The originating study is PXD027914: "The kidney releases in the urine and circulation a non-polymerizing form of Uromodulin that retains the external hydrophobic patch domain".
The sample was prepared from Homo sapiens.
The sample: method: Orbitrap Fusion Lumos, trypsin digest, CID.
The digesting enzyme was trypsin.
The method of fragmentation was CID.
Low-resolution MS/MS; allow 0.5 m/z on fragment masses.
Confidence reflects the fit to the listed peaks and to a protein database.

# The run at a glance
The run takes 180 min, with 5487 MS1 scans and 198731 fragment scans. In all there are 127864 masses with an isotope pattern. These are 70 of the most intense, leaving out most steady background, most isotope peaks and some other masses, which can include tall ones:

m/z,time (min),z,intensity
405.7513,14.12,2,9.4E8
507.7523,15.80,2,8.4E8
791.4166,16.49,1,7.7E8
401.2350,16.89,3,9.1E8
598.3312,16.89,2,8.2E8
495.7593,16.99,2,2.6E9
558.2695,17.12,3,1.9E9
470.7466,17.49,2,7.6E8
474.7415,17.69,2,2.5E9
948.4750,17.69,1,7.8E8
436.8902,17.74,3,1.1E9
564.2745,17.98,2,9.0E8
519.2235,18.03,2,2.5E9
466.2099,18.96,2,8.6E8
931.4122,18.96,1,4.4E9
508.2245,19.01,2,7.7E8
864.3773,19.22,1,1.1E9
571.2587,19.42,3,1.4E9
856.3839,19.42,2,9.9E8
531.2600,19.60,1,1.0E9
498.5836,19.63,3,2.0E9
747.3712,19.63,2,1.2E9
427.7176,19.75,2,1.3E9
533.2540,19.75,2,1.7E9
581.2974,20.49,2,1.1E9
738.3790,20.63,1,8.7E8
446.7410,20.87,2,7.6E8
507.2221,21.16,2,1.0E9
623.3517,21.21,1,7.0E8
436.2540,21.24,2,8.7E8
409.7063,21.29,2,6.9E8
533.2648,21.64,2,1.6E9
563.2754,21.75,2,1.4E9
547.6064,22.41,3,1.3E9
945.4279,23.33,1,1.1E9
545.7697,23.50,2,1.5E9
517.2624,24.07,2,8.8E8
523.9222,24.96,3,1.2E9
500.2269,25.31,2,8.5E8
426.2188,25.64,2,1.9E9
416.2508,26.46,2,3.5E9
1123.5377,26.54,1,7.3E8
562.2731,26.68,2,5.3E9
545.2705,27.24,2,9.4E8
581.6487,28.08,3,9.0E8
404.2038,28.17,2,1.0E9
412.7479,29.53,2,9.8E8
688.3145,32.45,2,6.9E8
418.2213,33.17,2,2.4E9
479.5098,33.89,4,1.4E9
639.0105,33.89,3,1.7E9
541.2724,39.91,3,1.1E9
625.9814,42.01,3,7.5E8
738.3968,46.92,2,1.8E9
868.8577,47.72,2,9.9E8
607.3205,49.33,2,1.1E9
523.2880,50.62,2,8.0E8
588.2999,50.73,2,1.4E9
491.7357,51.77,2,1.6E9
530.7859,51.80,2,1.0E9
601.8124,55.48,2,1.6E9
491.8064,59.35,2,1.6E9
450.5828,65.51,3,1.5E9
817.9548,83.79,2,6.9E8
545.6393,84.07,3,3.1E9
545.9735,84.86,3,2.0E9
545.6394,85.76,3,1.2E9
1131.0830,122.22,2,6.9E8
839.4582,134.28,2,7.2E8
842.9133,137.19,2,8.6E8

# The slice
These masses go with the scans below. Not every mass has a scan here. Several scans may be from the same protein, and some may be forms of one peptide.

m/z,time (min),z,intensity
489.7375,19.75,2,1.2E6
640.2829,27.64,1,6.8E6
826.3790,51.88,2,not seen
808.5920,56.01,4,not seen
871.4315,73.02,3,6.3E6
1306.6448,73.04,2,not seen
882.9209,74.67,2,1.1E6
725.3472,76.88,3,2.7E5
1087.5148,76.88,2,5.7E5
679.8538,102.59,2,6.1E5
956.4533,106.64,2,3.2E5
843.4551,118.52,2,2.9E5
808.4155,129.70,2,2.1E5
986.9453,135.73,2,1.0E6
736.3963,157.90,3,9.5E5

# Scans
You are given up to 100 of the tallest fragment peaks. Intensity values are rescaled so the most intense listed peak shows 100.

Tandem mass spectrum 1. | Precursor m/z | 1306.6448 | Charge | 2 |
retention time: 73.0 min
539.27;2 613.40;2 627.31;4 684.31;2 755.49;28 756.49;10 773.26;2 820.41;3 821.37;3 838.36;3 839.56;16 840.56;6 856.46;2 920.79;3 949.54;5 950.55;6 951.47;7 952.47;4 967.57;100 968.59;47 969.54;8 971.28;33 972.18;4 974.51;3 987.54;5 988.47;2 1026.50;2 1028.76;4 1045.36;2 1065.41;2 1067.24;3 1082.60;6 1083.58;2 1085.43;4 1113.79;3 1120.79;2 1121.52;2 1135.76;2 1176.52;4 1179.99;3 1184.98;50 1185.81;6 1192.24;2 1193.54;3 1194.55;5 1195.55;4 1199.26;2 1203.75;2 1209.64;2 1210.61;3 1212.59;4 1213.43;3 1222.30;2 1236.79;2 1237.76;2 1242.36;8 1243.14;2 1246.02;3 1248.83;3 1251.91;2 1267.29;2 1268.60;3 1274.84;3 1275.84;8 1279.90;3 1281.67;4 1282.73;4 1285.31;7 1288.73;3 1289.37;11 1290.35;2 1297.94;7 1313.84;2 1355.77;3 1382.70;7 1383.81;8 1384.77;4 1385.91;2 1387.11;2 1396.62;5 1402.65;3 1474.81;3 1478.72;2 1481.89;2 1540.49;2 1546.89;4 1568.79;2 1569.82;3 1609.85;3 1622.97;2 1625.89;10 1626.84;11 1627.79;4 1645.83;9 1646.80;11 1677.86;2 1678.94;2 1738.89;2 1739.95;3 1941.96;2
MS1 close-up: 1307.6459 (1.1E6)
Annotated peaks:
  613.40 y5
  755.49 y7 +AA
  967.57 y9 +PD
  1082.60 y10 +D
  1210.61 y11 +Q
  1281.67 y12 +A
  1382.70 y13 +T
  1481.89 y14 +V
  1568.79 y15 +S
  1625.89 y16 +G
  1738.89 y17 +I
  971.28 y19²⁺ +TT
  1184.98 y23²⁺
  987.54 b9
  1402.65 b14
  1645.83 b16 +QD
  949.54 y9-H2O
  950.55 y9-NH3
  539.27 b5-H2O
  856.46 b8-H2O
  1026.50 b10-H2O
  1212.59 b12-H2O
  756.49 y7 M+1
  968.59 y9 M+1
  988.47 b9 M+1
  1083.58 y10 M+1
  1213.43 b12-H2O M+1
  1383.81 y13 M+1
  1626.84 y16 M+1
  1646.80 b16 M+1
  1739.95 y17 M+1
Interpretation: EDAQIN[+0.9840]TTIGSVTAQDPDAARNPVK, probability 85%
From: Cadherin-6 (CDH6, P55285)

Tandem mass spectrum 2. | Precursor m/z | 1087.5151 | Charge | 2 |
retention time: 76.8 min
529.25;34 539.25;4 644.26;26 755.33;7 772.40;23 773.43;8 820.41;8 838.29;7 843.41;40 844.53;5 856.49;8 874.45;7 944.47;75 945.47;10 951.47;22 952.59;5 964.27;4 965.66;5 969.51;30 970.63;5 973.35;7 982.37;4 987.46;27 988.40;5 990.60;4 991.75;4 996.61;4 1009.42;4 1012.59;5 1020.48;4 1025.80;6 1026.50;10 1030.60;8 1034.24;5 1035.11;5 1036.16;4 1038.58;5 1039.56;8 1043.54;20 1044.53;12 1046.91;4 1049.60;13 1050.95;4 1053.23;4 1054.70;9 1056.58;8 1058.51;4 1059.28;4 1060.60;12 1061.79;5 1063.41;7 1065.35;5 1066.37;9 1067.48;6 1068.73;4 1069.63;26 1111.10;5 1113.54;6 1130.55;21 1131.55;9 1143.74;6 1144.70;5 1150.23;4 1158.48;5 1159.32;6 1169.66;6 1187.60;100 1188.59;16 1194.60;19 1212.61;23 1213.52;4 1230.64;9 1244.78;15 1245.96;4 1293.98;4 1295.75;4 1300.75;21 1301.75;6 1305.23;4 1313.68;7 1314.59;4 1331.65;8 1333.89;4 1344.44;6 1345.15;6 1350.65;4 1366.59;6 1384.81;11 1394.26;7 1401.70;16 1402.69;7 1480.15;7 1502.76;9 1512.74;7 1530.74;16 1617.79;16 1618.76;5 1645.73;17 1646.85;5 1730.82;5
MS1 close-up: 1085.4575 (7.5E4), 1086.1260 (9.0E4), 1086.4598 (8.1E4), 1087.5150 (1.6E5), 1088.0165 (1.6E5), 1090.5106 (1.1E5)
Against scan 1, this peptide measures about 438.26 Da lighter. The peaks in common include that scan's b9, b14 and b16. Shifted by that mass: scan 1's y9 to 529.25 (y5 here), y11 to 772.40 (y7 here), y12 to 843.41 (y8 here), y13 to 944.47 (y9 here), y14 to 1043.54 (y10 here).
Annotated peaks:
  529.25 y5
  772.40 y7 +QD
  843.41 y8 +A
  944.47 y9 +T
  1043.54 y10 +V
  1130.55 y11 +S
  1187.60 y12 +G
  1300.75 y13 +I
  1401.70 y14 +T
  1502.76 y15 +T
  1617.79 y16 +N[+0.9840]
  1730.82 y17 +I
  874.45 b8
  987.46 b9 +I
  1044.53 b10 +G
  1131.55 b11 +S
  1230.64 b12 +V
  1331.65 b13 +T
  1402.69 b14 +A
  1530.74 b15 +Q
  1645.73 b16 +D
  1169.66 y12-H2O
  539.25 b5-H2O
  856.49 b8-H2O
  969.51 b9-H2O
  1212.61 b12-H2O
  1313.68 b13-H2O
  1512.74 b15-H2O
  644.26 y6 or a6
  1026.50 b10-H2O or y10-NH3
  844.53 y8 M+1
  945.47 y9 M+1
  970.63 b9-H2O M+1
  988.40 b9 M+1
  1188.59 y12 M+1
  1301.75 y13 M+1
  1618.76 y16 M+1
  1646.85 b16 M+1
Interpretation: EDAQIN[+0.9840]TTIGSVTAQDPDAAR, probability 98%
From: Cadherin-6 (CDH6, P55285)

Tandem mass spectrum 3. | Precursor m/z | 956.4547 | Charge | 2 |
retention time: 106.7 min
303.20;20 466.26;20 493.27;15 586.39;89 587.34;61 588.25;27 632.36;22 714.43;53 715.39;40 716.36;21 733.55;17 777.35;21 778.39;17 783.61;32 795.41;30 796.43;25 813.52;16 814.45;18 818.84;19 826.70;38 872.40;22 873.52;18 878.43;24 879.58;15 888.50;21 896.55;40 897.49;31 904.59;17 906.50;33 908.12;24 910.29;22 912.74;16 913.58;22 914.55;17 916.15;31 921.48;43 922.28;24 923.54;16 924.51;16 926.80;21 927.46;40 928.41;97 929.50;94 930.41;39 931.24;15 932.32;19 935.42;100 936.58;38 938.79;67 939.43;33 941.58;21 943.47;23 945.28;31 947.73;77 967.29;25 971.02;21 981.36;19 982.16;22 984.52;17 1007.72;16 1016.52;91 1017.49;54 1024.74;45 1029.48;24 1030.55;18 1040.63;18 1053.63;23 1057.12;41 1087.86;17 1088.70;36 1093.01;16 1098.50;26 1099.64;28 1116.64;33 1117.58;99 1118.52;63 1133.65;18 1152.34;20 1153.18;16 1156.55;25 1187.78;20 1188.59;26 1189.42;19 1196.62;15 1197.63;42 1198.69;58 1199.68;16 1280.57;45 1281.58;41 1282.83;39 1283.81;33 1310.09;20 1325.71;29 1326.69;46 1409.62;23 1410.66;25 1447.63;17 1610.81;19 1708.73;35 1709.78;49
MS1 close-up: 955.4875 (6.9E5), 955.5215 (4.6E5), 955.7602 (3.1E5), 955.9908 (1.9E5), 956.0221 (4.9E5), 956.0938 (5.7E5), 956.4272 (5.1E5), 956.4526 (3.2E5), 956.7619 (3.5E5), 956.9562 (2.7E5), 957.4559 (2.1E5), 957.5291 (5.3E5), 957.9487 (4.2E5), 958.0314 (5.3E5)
Annotated peaks:
  303.20 y3 +VGK
  466.26 y4 +Y
  872.40 y7 +DYQ
  1016.52 y9 +GS
  1117.58 y10 +T
  1280.57 y11 +Y
  1409.62 y12 +E
  826.70 y14²⁺ +LE
  632.36 b5
  795.41 b6 +Y
  896.55 b7 +T
  1040.63 b9 +GS
  1708.73 b14
  941.58 y8-H2O
  1099.64 y10-H2O
  777.35 b6-H2O
  878.43 b7-H2O
  947.73 parent-H2O²⁺
  879.58 b7-H2O M+1
  1017.49 y9 M+1
  1118.52 y10 M+1
  1281.58 y11 M+1
  1410.66 y12 M+1
Interpretation: FLLEEYTGSDYQYVGK, probability 99%
From: Cadherin-6 (CDH6, P55285) (or a close relative)

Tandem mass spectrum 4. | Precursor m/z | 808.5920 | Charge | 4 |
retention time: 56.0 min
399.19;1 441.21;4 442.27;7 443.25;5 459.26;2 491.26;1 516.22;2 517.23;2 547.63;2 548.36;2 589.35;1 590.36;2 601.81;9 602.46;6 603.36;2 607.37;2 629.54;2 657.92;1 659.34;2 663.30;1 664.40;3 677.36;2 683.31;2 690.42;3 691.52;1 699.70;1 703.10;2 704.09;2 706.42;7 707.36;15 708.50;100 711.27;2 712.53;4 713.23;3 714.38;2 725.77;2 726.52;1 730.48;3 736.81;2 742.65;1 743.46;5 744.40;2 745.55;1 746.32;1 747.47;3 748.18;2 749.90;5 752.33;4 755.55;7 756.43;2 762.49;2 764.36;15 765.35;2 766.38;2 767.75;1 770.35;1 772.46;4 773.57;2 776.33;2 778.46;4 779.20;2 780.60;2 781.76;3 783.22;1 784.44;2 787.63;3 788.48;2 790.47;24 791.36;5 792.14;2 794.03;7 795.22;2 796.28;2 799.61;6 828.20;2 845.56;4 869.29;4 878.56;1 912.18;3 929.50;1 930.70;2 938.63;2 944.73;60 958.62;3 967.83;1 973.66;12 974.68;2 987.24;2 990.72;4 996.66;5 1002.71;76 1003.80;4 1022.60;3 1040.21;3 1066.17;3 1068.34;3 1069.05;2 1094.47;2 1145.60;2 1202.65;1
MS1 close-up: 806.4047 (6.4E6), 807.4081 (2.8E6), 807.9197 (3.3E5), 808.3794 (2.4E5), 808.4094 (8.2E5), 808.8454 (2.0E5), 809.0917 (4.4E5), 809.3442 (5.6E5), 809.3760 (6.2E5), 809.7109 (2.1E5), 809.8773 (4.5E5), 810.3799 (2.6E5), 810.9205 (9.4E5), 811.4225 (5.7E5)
Annotated peaks:
  944.73 y25³⁺
  1002.71 y27³⁺ +SS
  752.33 y7-H2O
  973.66 y26³⁺ or b9
Interpretation: LLSSPEAC[+57.0215]N[+0.9840]QSGAC[+57.0215]TWC[+57.0215]HGAC[+57.0215]LSGDQAHR, probability 65%; LLSSPEAC[+57.0215]NQ[+0.9840]SGAC[+57.0215]TWC[+57.0215]HGAC[+57.0215]LSGDQAHR, probability 15%
From: Multiple epidermal growth factor-like domains protein 8 (MEGF8, Q7Z7M0), if the peptide is right

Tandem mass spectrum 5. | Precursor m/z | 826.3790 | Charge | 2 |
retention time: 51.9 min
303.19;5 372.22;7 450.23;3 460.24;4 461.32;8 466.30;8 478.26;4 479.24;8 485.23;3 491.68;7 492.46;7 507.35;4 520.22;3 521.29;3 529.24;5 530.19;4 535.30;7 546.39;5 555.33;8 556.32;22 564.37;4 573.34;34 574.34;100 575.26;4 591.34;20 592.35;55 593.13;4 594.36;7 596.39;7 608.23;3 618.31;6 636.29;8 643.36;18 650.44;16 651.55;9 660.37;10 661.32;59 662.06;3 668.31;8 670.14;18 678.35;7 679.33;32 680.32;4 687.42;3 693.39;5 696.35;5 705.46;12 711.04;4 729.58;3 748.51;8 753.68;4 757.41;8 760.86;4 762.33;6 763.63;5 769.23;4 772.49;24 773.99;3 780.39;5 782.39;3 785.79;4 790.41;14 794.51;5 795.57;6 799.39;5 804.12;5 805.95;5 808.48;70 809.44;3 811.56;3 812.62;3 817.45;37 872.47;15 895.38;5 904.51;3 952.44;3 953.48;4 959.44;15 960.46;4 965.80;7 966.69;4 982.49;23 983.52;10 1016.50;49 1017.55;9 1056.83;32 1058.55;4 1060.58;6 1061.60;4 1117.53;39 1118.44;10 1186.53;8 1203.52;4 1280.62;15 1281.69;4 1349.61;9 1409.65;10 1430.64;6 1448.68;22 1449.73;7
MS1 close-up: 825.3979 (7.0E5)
Relative to scan 3, the neutral mass is about 260.15 Da lighter. The peaks in common include scan 3's y3, y4, y7, y9, y10, y11 and y12. Moved by the same mass: that scan's b5 to 372.22 (b3 here), b6 to 535.30 (b4 here), b7 to 636.29 (b5 here), b9 to 780.39 (b7 here), b14 to 1448.68 (b12 here).
Annotated peaks:
  303.19 y3 +VGK
  466.30 y4 +Y
  594.36 y5 +Q
  757.41 y6 +Y
  872.47 y7 +D
  959.44 y8 +S
  1016.50 y9 +G
  1117.53 y10 +T
  1280.62 y11 +Y
  1409.65 y12 +E
  705.46 y12²⁺
  372.22 b3 +LEE
  535.30 b4 +Y
  636.29 b5 +T
  693.39 b6 +G
  780.39 b7 +S
  895.38 b8 +D
  1058.55 b9 +Y
  1186.53 b10 +Q
  1349.61 b11 +Y
  1448.68 b12 +V
  618.31 b5-H2O
  762.33 b7-H2O
  1430.64 b12-H2O
  507.35 a4
  608.23 a5
  817.45 parent-H2O²⁺
  960.46 y8 M+1
  1017.55 y9 M+1
  1118.44 y10 M+1
  1281.69 y11 M+1
  1449.73 b12 M+1
Interpretation: LEEYTGSDYQYVGK, probability 99%
From: Cadherin-6 (CDH6, P55285) (or a close relative)

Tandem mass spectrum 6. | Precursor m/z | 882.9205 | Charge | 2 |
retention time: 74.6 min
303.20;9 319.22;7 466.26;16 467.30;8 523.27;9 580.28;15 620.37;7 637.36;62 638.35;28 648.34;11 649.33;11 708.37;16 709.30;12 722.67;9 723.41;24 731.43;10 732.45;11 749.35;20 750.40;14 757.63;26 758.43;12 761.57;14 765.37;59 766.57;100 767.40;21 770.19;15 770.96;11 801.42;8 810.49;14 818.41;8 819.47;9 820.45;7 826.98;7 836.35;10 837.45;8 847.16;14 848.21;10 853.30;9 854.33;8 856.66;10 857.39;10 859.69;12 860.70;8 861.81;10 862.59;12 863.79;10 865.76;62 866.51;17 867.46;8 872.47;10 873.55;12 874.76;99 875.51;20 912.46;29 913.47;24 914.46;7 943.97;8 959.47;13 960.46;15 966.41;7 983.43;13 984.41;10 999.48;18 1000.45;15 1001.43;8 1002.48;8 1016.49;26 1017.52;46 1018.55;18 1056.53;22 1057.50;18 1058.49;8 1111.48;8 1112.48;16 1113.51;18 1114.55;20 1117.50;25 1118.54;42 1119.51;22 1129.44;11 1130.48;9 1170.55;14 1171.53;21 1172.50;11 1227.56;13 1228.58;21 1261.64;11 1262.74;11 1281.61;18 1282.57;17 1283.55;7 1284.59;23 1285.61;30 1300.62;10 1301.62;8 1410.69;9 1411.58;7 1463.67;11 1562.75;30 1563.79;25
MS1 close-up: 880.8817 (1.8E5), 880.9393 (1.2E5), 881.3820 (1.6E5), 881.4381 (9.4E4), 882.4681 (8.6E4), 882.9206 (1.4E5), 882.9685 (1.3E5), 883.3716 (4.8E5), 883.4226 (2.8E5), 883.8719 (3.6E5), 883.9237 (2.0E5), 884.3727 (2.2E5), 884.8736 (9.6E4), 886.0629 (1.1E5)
Against scan 5, the neutral mass is about 113.08 Da heavier. Recurring here: that scan's y3, y4, y7, y8, y9 and y10. Shifted by that mass: scan 5's b4 to 648.34 (b5 here), b5 to 749.35 (b6 here), b9 to 1171.53 (b10 here).
Annotated peaks:
  303.20 y3 +VGK
  466.26 y4 +Y
  872.47 y7 +DYQ
  959.47 y8 +S
  1016.49 y9 +G
  1117.50 y10 +T
  648.34 b5
  749.35 b6 +T
  1171.53 b10
  999.48 y9-NH3
  731.43 b6-H2O
  1281.61 b11-H2O
  620.37 a5
  874.76 parent-NH3²⁺
  1172.50 b10 M+1
Interpretation: LLEEYTGSDYQYVGK, probability 99%
From: Cadherin-6 (CDH6, P55285) (or a close relative)

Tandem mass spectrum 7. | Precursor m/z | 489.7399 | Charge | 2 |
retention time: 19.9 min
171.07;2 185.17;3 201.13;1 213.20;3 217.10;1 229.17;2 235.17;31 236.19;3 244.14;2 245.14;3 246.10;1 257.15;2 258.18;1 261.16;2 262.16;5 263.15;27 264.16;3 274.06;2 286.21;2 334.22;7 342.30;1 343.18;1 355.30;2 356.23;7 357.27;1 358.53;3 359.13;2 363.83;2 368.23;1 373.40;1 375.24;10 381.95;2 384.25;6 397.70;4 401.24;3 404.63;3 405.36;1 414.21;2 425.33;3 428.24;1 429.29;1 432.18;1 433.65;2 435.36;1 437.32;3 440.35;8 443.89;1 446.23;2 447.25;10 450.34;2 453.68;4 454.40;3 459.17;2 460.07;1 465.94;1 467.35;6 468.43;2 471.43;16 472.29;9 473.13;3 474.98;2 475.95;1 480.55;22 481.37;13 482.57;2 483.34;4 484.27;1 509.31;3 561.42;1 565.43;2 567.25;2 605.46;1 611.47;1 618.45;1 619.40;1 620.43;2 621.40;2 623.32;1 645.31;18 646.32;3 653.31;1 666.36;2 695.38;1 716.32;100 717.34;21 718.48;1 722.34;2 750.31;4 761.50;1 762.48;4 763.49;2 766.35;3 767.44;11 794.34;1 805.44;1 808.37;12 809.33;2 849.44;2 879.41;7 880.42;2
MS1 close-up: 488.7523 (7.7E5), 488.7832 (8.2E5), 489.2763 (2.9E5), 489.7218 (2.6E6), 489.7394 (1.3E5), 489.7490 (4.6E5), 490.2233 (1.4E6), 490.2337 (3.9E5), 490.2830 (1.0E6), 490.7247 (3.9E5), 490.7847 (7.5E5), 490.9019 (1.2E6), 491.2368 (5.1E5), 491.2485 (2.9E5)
Annotated peaks:
  262.16 y2 +SR
  620.43 b5
  454.40 y4-H2O
  716.32 y6-H2O
  480.55 parent-H2O²⁺
Interpretation: [+42.0106]-MADFLPSR, probability 90%
From: Guanine nucleotide-binding protein subunit alpha-13 (GNA13, Q14344)

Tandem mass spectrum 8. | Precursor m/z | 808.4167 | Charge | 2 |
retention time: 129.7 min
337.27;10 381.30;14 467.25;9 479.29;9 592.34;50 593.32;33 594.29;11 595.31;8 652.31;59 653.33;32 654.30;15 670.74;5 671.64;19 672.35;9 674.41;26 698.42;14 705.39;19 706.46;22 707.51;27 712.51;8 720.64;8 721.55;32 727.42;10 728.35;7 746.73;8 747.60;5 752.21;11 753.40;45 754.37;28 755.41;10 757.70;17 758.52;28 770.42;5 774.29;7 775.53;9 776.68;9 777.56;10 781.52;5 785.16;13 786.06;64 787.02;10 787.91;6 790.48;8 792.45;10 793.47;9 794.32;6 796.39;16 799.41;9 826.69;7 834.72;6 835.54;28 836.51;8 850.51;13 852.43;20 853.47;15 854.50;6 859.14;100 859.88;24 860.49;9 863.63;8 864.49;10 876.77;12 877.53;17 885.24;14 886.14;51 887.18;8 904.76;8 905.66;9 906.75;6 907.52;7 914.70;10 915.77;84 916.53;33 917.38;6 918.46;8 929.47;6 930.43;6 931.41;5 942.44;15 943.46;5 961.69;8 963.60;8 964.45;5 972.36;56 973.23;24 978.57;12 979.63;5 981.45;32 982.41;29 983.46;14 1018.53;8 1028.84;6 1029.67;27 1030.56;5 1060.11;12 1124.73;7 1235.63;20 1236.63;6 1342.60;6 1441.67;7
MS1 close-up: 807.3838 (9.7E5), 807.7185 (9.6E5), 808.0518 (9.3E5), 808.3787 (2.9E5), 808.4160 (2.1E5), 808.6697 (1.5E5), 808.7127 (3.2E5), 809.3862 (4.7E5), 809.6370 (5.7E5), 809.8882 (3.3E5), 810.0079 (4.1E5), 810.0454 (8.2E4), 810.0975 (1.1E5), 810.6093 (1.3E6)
Annotated peaks: -
Interpretation: unidentified

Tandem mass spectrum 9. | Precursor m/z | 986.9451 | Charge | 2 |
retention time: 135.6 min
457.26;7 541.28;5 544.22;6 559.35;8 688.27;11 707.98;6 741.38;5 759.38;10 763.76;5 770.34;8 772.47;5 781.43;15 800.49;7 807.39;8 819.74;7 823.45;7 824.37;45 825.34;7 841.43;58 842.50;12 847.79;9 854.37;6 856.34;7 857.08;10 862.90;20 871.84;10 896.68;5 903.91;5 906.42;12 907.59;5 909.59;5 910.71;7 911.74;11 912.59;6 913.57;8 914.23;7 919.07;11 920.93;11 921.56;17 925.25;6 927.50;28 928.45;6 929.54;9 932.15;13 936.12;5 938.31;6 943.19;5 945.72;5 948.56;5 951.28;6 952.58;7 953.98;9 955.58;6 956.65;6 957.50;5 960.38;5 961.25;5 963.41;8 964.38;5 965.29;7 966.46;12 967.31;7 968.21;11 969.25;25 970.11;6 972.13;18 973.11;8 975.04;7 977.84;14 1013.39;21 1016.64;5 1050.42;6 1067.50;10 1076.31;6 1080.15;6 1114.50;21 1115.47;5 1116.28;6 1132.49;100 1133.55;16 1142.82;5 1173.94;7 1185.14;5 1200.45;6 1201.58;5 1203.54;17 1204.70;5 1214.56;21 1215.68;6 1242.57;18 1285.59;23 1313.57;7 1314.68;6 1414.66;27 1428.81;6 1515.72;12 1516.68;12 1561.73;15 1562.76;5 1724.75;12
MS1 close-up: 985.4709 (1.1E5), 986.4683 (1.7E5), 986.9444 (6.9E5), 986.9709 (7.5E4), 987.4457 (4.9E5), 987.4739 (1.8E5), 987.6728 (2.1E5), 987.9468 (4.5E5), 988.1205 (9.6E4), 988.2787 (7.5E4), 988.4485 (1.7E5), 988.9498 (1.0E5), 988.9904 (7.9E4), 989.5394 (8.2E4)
Annotated peaks:
  559.35 y4
  688.27 y5 +E
  759.38 y6 +A
  906.42 y7 +F
  1132.49 y9 +PE
  1203.54 y10 +A
  770.34 b7
  841.43 b8 +A
  1067.50 b10 +PE
  1214.56 b11 +F
  1285.59 b12 +A
  1414.66 b13 +E
  1561.73 b14 +F
  1724.75 b15 +Y
  741.38 y6-H2O
  1114.50 y9-H2O
  823.45 b8-H2O
  824.37 b8-NH3
  1050.42 b10-NH3
  977.84 parent-H2O²⁺
  825.34 b8-NH3 M+1
  842.50 b8 M+1
  907.59 y7 M+1
  1115.47 y9-H2O M+1
  1133.55 y9 M+1
  1204.70 y10 M+1
  1215.68 b11 M+1
  1562.76 b14 M+1
Interpretation: VLDVNDNAPEFAEFYET, probability 99%
From: Cadherin-6 (CDH6, P55285)

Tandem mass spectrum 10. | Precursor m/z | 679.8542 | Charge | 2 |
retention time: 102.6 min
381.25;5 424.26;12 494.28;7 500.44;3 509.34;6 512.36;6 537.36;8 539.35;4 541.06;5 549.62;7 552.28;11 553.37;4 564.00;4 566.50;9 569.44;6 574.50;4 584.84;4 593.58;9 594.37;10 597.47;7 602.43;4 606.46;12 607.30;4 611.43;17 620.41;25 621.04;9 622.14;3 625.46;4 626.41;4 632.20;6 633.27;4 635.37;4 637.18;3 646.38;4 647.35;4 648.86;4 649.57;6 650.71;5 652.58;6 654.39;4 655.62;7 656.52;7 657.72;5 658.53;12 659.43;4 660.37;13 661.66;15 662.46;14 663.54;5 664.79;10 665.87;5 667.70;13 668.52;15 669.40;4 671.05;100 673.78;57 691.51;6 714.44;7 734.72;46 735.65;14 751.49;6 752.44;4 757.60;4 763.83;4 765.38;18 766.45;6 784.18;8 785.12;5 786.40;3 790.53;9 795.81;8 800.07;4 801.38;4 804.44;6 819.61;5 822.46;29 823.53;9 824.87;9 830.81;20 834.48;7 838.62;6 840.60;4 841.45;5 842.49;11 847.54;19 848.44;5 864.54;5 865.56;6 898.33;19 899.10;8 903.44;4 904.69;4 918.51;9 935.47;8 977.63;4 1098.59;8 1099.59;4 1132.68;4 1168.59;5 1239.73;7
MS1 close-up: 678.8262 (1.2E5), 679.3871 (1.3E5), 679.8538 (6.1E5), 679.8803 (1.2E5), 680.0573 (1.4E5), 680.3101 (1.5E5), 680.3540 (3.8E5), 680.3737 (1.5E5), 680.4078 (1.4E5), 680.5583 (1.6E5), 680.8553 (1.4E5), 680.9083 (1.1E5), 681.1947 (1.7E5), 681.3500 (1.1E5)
Annotated peaks:
  765.38 y7
  822.46 y8 +G
  935.47 y9 +L
  1098.59 y10 +Y
  606.46 y11²⁺ +L
  424.26 b3 +FLY
  537.36 b4 +L
  594.37 b5 +G
  691.51 b6 +P
  838.62 b7 +F
  1168.59 b10 +KDS
  1239.73 b11 +A
  620.41 b11²⁺
  804.44 y8-H2O
  918.51 y9-NH3
  509.34 a4
  671.05 parent-H2O²⁺
  766.45 y7 M+1
  823.53 y8 M+1
  1099.59 y10 M+1
Interpretation: FLYLGPFKDSAT, probability 99%
From: Cadherin-6 (CDH6, P55285)

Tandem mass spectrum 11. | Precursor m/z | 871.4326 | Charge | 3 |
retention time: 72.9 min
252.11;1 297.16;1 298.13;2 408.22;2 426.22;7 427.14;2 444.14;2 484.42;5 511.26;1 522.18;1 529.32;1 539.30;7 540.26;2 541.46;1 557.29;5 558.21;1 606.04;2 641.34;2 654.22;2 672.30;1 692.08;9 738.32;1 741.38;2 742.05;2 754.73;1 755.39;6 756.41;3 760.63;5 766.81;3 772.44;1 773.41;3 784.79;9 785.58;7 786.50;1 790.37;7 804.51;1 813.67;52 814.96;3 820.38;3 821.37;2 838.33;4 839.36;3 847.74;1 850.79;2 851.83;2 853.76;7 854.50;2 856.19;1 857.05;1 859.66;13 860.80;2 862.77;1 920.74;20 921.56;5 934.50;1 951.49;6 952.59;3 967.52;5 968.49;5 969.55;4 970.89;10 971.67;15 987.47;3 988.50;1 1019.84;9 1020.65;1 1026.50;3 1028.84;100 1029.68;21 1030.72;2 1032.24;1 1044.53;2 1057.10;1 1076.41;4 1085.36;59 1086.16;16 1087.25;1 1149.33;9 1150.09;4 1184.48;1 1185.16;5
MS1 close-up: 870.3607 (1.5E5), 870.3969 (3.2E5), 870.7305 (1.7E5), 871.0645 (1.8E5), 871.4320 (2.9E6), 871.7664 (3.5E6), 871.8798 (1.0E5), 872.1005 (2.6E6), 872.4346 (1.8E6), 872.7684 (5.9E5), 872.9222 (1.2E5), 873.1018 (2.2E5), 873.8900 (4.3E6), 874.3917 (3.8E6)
The same neutral mass as scan 1, in a different charge state and at about the same time. Shared peaks include scan 1's b9, y9 and y19²⁺.
Annotated peaks:
  967.52 y9
  484.42 y9²⁺
  641.34 y12²⁺ +AQD
  692.08 y13²⁺ +T
  741.38 y14²⁺ +V
  784.79 y15²⁺ +S
  813.67 y16²⁺ +G
  970.89 y19²⁺ +TTI
  1028.84 y20²⁺ +N[+0.9840]
  1085.36 y21²⁺ +I
  1149.33 y22²⁺ +Q
  444.14 b4
  557.29 b5 +I
  773.41 b7 +N[+0.9840]T
  987.47 b9 +TI
  426.22 b4-H2O
  539.30 b5-H2O
  654.22 b6-H2O
  1026.50 b10-H2O
  920.74 y18²⁺ or b18-H2O²⁺
  1019.84 y20-H2O²⁺ or y20-NH3²⁺
  540.26 b5-H2O M+1
  558.21 b5 M+1
  988.50 b9 M+1
Interpretation: EDAQIN[+0.9840]TTIGSVTAQDPDAARNPVK, probability 98%
From: Cadherin-6 (CDH6, P55285)

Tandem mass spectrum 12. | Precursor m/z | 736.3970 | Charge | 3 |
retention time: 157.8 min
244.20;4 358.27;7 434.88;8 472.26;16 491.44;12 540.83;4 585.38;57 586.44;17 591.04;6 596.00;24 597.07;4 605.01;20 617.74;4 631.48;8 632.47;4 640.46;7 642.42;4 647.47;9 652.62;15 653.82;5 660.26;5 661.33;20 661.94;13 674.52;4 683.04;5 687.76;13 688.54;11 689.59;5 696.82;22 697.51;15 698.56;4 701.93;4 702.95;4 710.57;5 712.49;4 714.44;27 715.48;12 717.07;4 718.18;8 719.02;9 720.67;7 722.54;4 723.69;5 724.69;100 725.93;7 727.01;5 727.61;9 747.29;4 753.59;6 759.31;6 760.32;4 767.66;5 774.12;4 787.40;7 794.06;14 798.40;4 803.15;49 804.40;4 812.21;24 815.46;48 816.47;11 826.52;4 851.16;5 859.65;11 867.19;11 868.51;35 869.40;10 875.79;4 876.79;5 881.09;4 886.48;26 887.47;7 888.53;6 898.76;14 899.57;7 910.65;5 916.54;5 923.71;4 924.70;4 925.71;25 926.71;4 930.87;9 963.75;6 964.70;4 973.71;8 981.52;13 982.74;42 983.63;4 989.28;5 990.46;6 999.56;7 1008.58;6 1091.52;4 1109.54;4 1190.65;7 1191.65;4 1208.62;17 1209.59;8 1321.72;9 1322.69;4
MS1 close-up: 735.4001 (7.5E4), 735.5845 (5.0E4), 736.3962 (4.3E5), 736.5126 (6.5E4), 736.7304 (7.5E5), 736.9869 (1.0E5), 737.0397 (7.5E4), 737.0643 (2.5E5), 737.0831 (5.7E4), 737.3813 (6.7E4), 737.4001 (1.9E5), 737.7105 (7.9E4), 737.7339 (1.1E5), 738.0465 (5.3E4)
Annotated peaks:
  244.20 y2 +PK
  358.27 y3 +N
  472.26 y4 +N
  585.38 y5 +I
  714.44 y6 +E
  815.46 y7 +T
  886.48 y8 +A
  999.56 y9 +I
  1008.58 b8
  1109.54 b9 +T
  1208.62 b10 +V
  605.01 b10²⁺
  1321.72 b11 +I
  661.33 b11²⁺
  696.82 b12²⁺ +A
  812.21 b14²⁺ +TE
  868.51 b15²⁺ +I
  925.71 b16²⁺ +N
  982.74 b17²⁺ +N
  798.40 y7-NH3
  981.52 y9-H2O
  491.44 y9-H2O²⁺
  867.19 y15-H2O²⁺
  1190.65 b10-H2O
  596.00 b10-H2O²⁺
  652.62 b11-H2O²⁺
  803.15 b14-H2O²⁺
  859.65 b15-H2O²⁺
  586.44 y5 M+1
  715.48 y6 M+1
  816.47 y7 M+1
  887.47 y8 M+1
  1209.59 b10 M+1
  1322.69 b11 M+1
Interpretation: ETLLWHN[+0.9840]ITVIATEINNPK, probability 90%
From: Cadherin-6 (CDH6, P55285)

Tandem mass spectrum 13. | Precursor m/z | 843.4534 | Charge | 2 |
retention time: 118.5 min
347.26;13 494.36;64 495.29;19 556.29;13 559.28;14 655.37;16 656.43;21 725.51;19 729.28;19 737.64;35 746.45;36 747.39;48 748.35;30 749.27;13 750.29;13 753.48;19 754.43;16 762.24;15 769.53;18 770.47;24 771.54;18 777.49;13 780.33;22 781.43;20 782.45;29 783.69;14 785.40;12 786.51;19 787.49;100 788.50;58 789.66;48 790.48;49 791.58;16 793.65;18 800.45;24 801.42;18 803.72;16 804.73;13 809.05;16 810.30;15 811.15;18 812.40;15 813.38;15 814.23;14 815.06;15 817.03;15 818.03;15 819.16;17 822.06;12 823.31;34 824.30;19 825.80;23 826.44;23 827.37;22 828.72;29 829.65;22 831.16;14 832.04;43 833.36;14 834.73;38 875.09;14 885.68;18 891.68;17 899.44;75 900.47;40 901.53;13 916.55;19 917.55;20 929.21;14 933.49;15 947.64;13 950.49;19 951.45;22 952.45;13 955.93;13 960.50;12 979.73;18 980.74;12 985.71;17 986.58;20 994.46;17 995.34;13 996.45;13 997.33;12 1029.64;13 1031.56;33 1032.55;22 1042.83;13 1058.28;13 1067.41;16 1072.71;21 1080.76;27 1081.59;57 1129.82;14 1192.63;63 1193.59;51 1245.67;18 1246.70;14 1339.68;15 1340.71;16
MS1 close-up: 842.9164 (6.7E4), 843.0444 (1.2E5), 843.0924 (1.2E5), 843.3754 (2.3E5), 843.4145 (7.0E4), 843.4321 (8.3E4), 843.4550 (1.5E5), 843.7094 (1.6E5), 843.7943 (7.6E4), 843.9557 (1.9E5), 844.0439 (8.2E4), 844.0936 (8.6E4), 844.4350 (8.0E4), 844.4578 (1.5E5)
Annotated peaks:
  347.26 y3 +SKL
  494.36 y4 +F
  787.49 y7 +PPV
  916.55 y8 +E
  1031.56 y9 +D
  1245.67 y11 +DV
  737.64 y13²⁺ +VE
  556.29 b5
  655.37 b6 +V
  899.44 b8 +DE
  1192.63 b11 +PPV
  1339.68 b12 +F
  770.47 b7 or y7-NH3
  834.73 parent-H2O²⁺
  495.29 y4 M+1
  788.50 y7 M+1
  900.47 b8 M+1
  1032.55 y9 M+1
  1193.59 b11 M+1
  1246.70 y11 M+1
  1340.71 b12 M+1
Interpretation: IVVEDVDEPPVFSKL, probability 99%
From: Cadherin-6 (CDH6, P55285)

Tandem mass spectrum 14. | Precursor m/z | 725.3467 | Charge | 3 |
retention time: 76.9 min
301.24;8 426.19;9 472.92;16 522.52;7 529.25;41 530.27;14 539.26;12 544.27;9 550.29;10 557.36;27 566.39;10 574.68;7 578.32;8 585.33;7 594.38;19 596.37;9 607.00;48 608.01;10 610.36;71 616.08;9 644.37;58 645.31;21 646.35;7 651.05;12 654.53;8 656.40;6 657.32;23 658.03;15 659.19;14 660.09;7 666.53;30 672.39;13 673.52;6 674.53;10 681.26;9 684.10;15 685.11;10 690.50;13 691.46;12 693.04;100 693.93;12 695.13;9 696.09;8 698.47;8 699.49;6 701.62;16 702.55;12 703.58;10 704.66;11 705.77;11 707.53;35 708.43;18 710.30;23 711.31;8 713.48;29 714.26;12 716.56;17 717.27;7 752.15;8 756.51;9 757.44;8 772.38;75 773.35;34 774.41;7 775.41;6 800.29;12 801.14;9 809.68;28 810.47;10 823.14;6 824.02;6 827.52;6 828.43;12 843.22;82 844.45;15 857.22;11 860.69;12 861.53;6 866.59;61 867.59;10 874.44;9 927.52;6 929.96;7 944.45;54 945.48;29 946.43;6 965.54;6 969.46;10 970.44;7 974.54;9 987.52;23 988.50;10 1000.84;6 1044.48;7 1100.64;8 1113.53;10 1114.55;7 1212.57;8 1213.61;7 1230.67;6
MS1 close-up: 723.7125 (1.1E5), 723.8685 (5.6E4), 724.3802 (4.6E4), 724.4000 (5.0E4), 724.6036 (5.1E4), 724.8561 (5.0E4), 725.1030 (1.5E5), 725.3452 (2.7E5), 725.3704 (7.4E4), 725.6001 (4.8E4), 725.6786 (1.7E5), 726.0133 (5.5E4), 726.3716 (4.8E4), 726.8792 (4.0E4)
The same neutral mass as scan 2, at another charge and at about the same time. Shared peaks include that scan's b8, b9, b10, b12, y5, y7, y8 and y9.
Annotated peaks:
  529.25 y5
  644.37 y6 +D
  772.38 y7 +Q
  843.22 y8 +A
  944.45 y9 +T
  472.92 y9²⁺
  594.38 y12²⁺ +GSV
  651.05 y13²⁺ +I
  701.62 y14²⁺ +T
  809.68 y16²⁺ +N[+0.9840]T
  672.39 b6
  874.44 b8 +TT
  987.52 b9 +I
  1044.48 b10 +G
  1230.67 b12 +SV
  616.08 b12²⁺
  666.53 b13²⁺ +T
  927.52 y9-NH3
  585.33 y12-H2O²⁺
  426.19 b4-H2O
  539.26 b5-H2O
  969.46 b9-H2O
  1212.57 b12-H2O
  607.00 b12-H2O²⁺
  657.32 b13-H2O²⁺
  693.04 b14-H2O²⁺
  1113.53 b11-H2O or y11-NH3
  530.27 y5 M+1
  645.31 y6 M+1
  673.52 b6 M+1
  945.48 y9 M+1
  988.50 b9 M+1
Interpretation: EDAQIN[+0.9840]TTIGSVTAQDPDAAR, probability 98%
From: Cadherin-6 (CDH6, P55285)

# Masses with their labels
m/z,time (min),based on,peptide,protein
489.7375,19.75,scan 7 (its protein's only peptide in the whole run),[+42.0106]-MADFLPSR,GNA13 (rests on one peptide)
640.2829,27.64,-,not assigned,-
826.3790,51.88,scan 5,LEEYTGSDYQYVGK,CDH6 (or a close relative)
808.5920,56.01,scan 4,LLSSPEAC[+57.0215]N[+0.9840]QSGAC[+57.0215]TWC[+57.0215]HGAC[+57.0215]LSGDQAHR (uncertain),"MEGF8, if the peptide is right"
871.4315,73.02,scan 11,EDAQIN[+0.9840]TTIGSVTAQDPDAARNPVK,CDH6
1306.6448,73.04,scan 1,EDAQIN[+0.9840]TTIGSVTAQDPDAARNPVK,CDH6
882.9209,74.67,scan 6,LLEEYTGSDYQYVGK,CDH6 (or a close relative)
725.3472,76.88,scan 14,EDAQIN[+0.9840]TTIGSVTAQDPDAAR,CDH6
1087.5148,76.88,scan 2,EDAQIN[+0.9840]TTIGSVTAQDPDAAR,CDH6
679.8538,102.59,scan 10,FLYLGPFKDSAT,CDH6
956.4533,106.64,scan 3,FLLEEYTGSDYQYVGK,CDH6 (or a close relative)
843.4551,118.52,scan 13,IVVEDVDEPPVFSKL,CDH6
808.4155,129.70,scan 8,not assigned,-
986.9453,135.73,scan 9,VLDVNDNAPEFAEFYET,CDH6
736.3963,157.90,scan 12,ETLLWHN[+0.9840]ITVIATEINNPK,CDH6

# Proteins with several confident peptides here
- Scans 1, 2, 3, 5, 6, 9, 10, 11, 12, 13 and 14: 9 peptides of Cadherin-6 (CDH6, P55285). These scans cover residues 61-76, 358-369, 372-386, 394-418, 449-467 and 478-494 of its 790 residues. 3 of the peptides could also come from a close relative.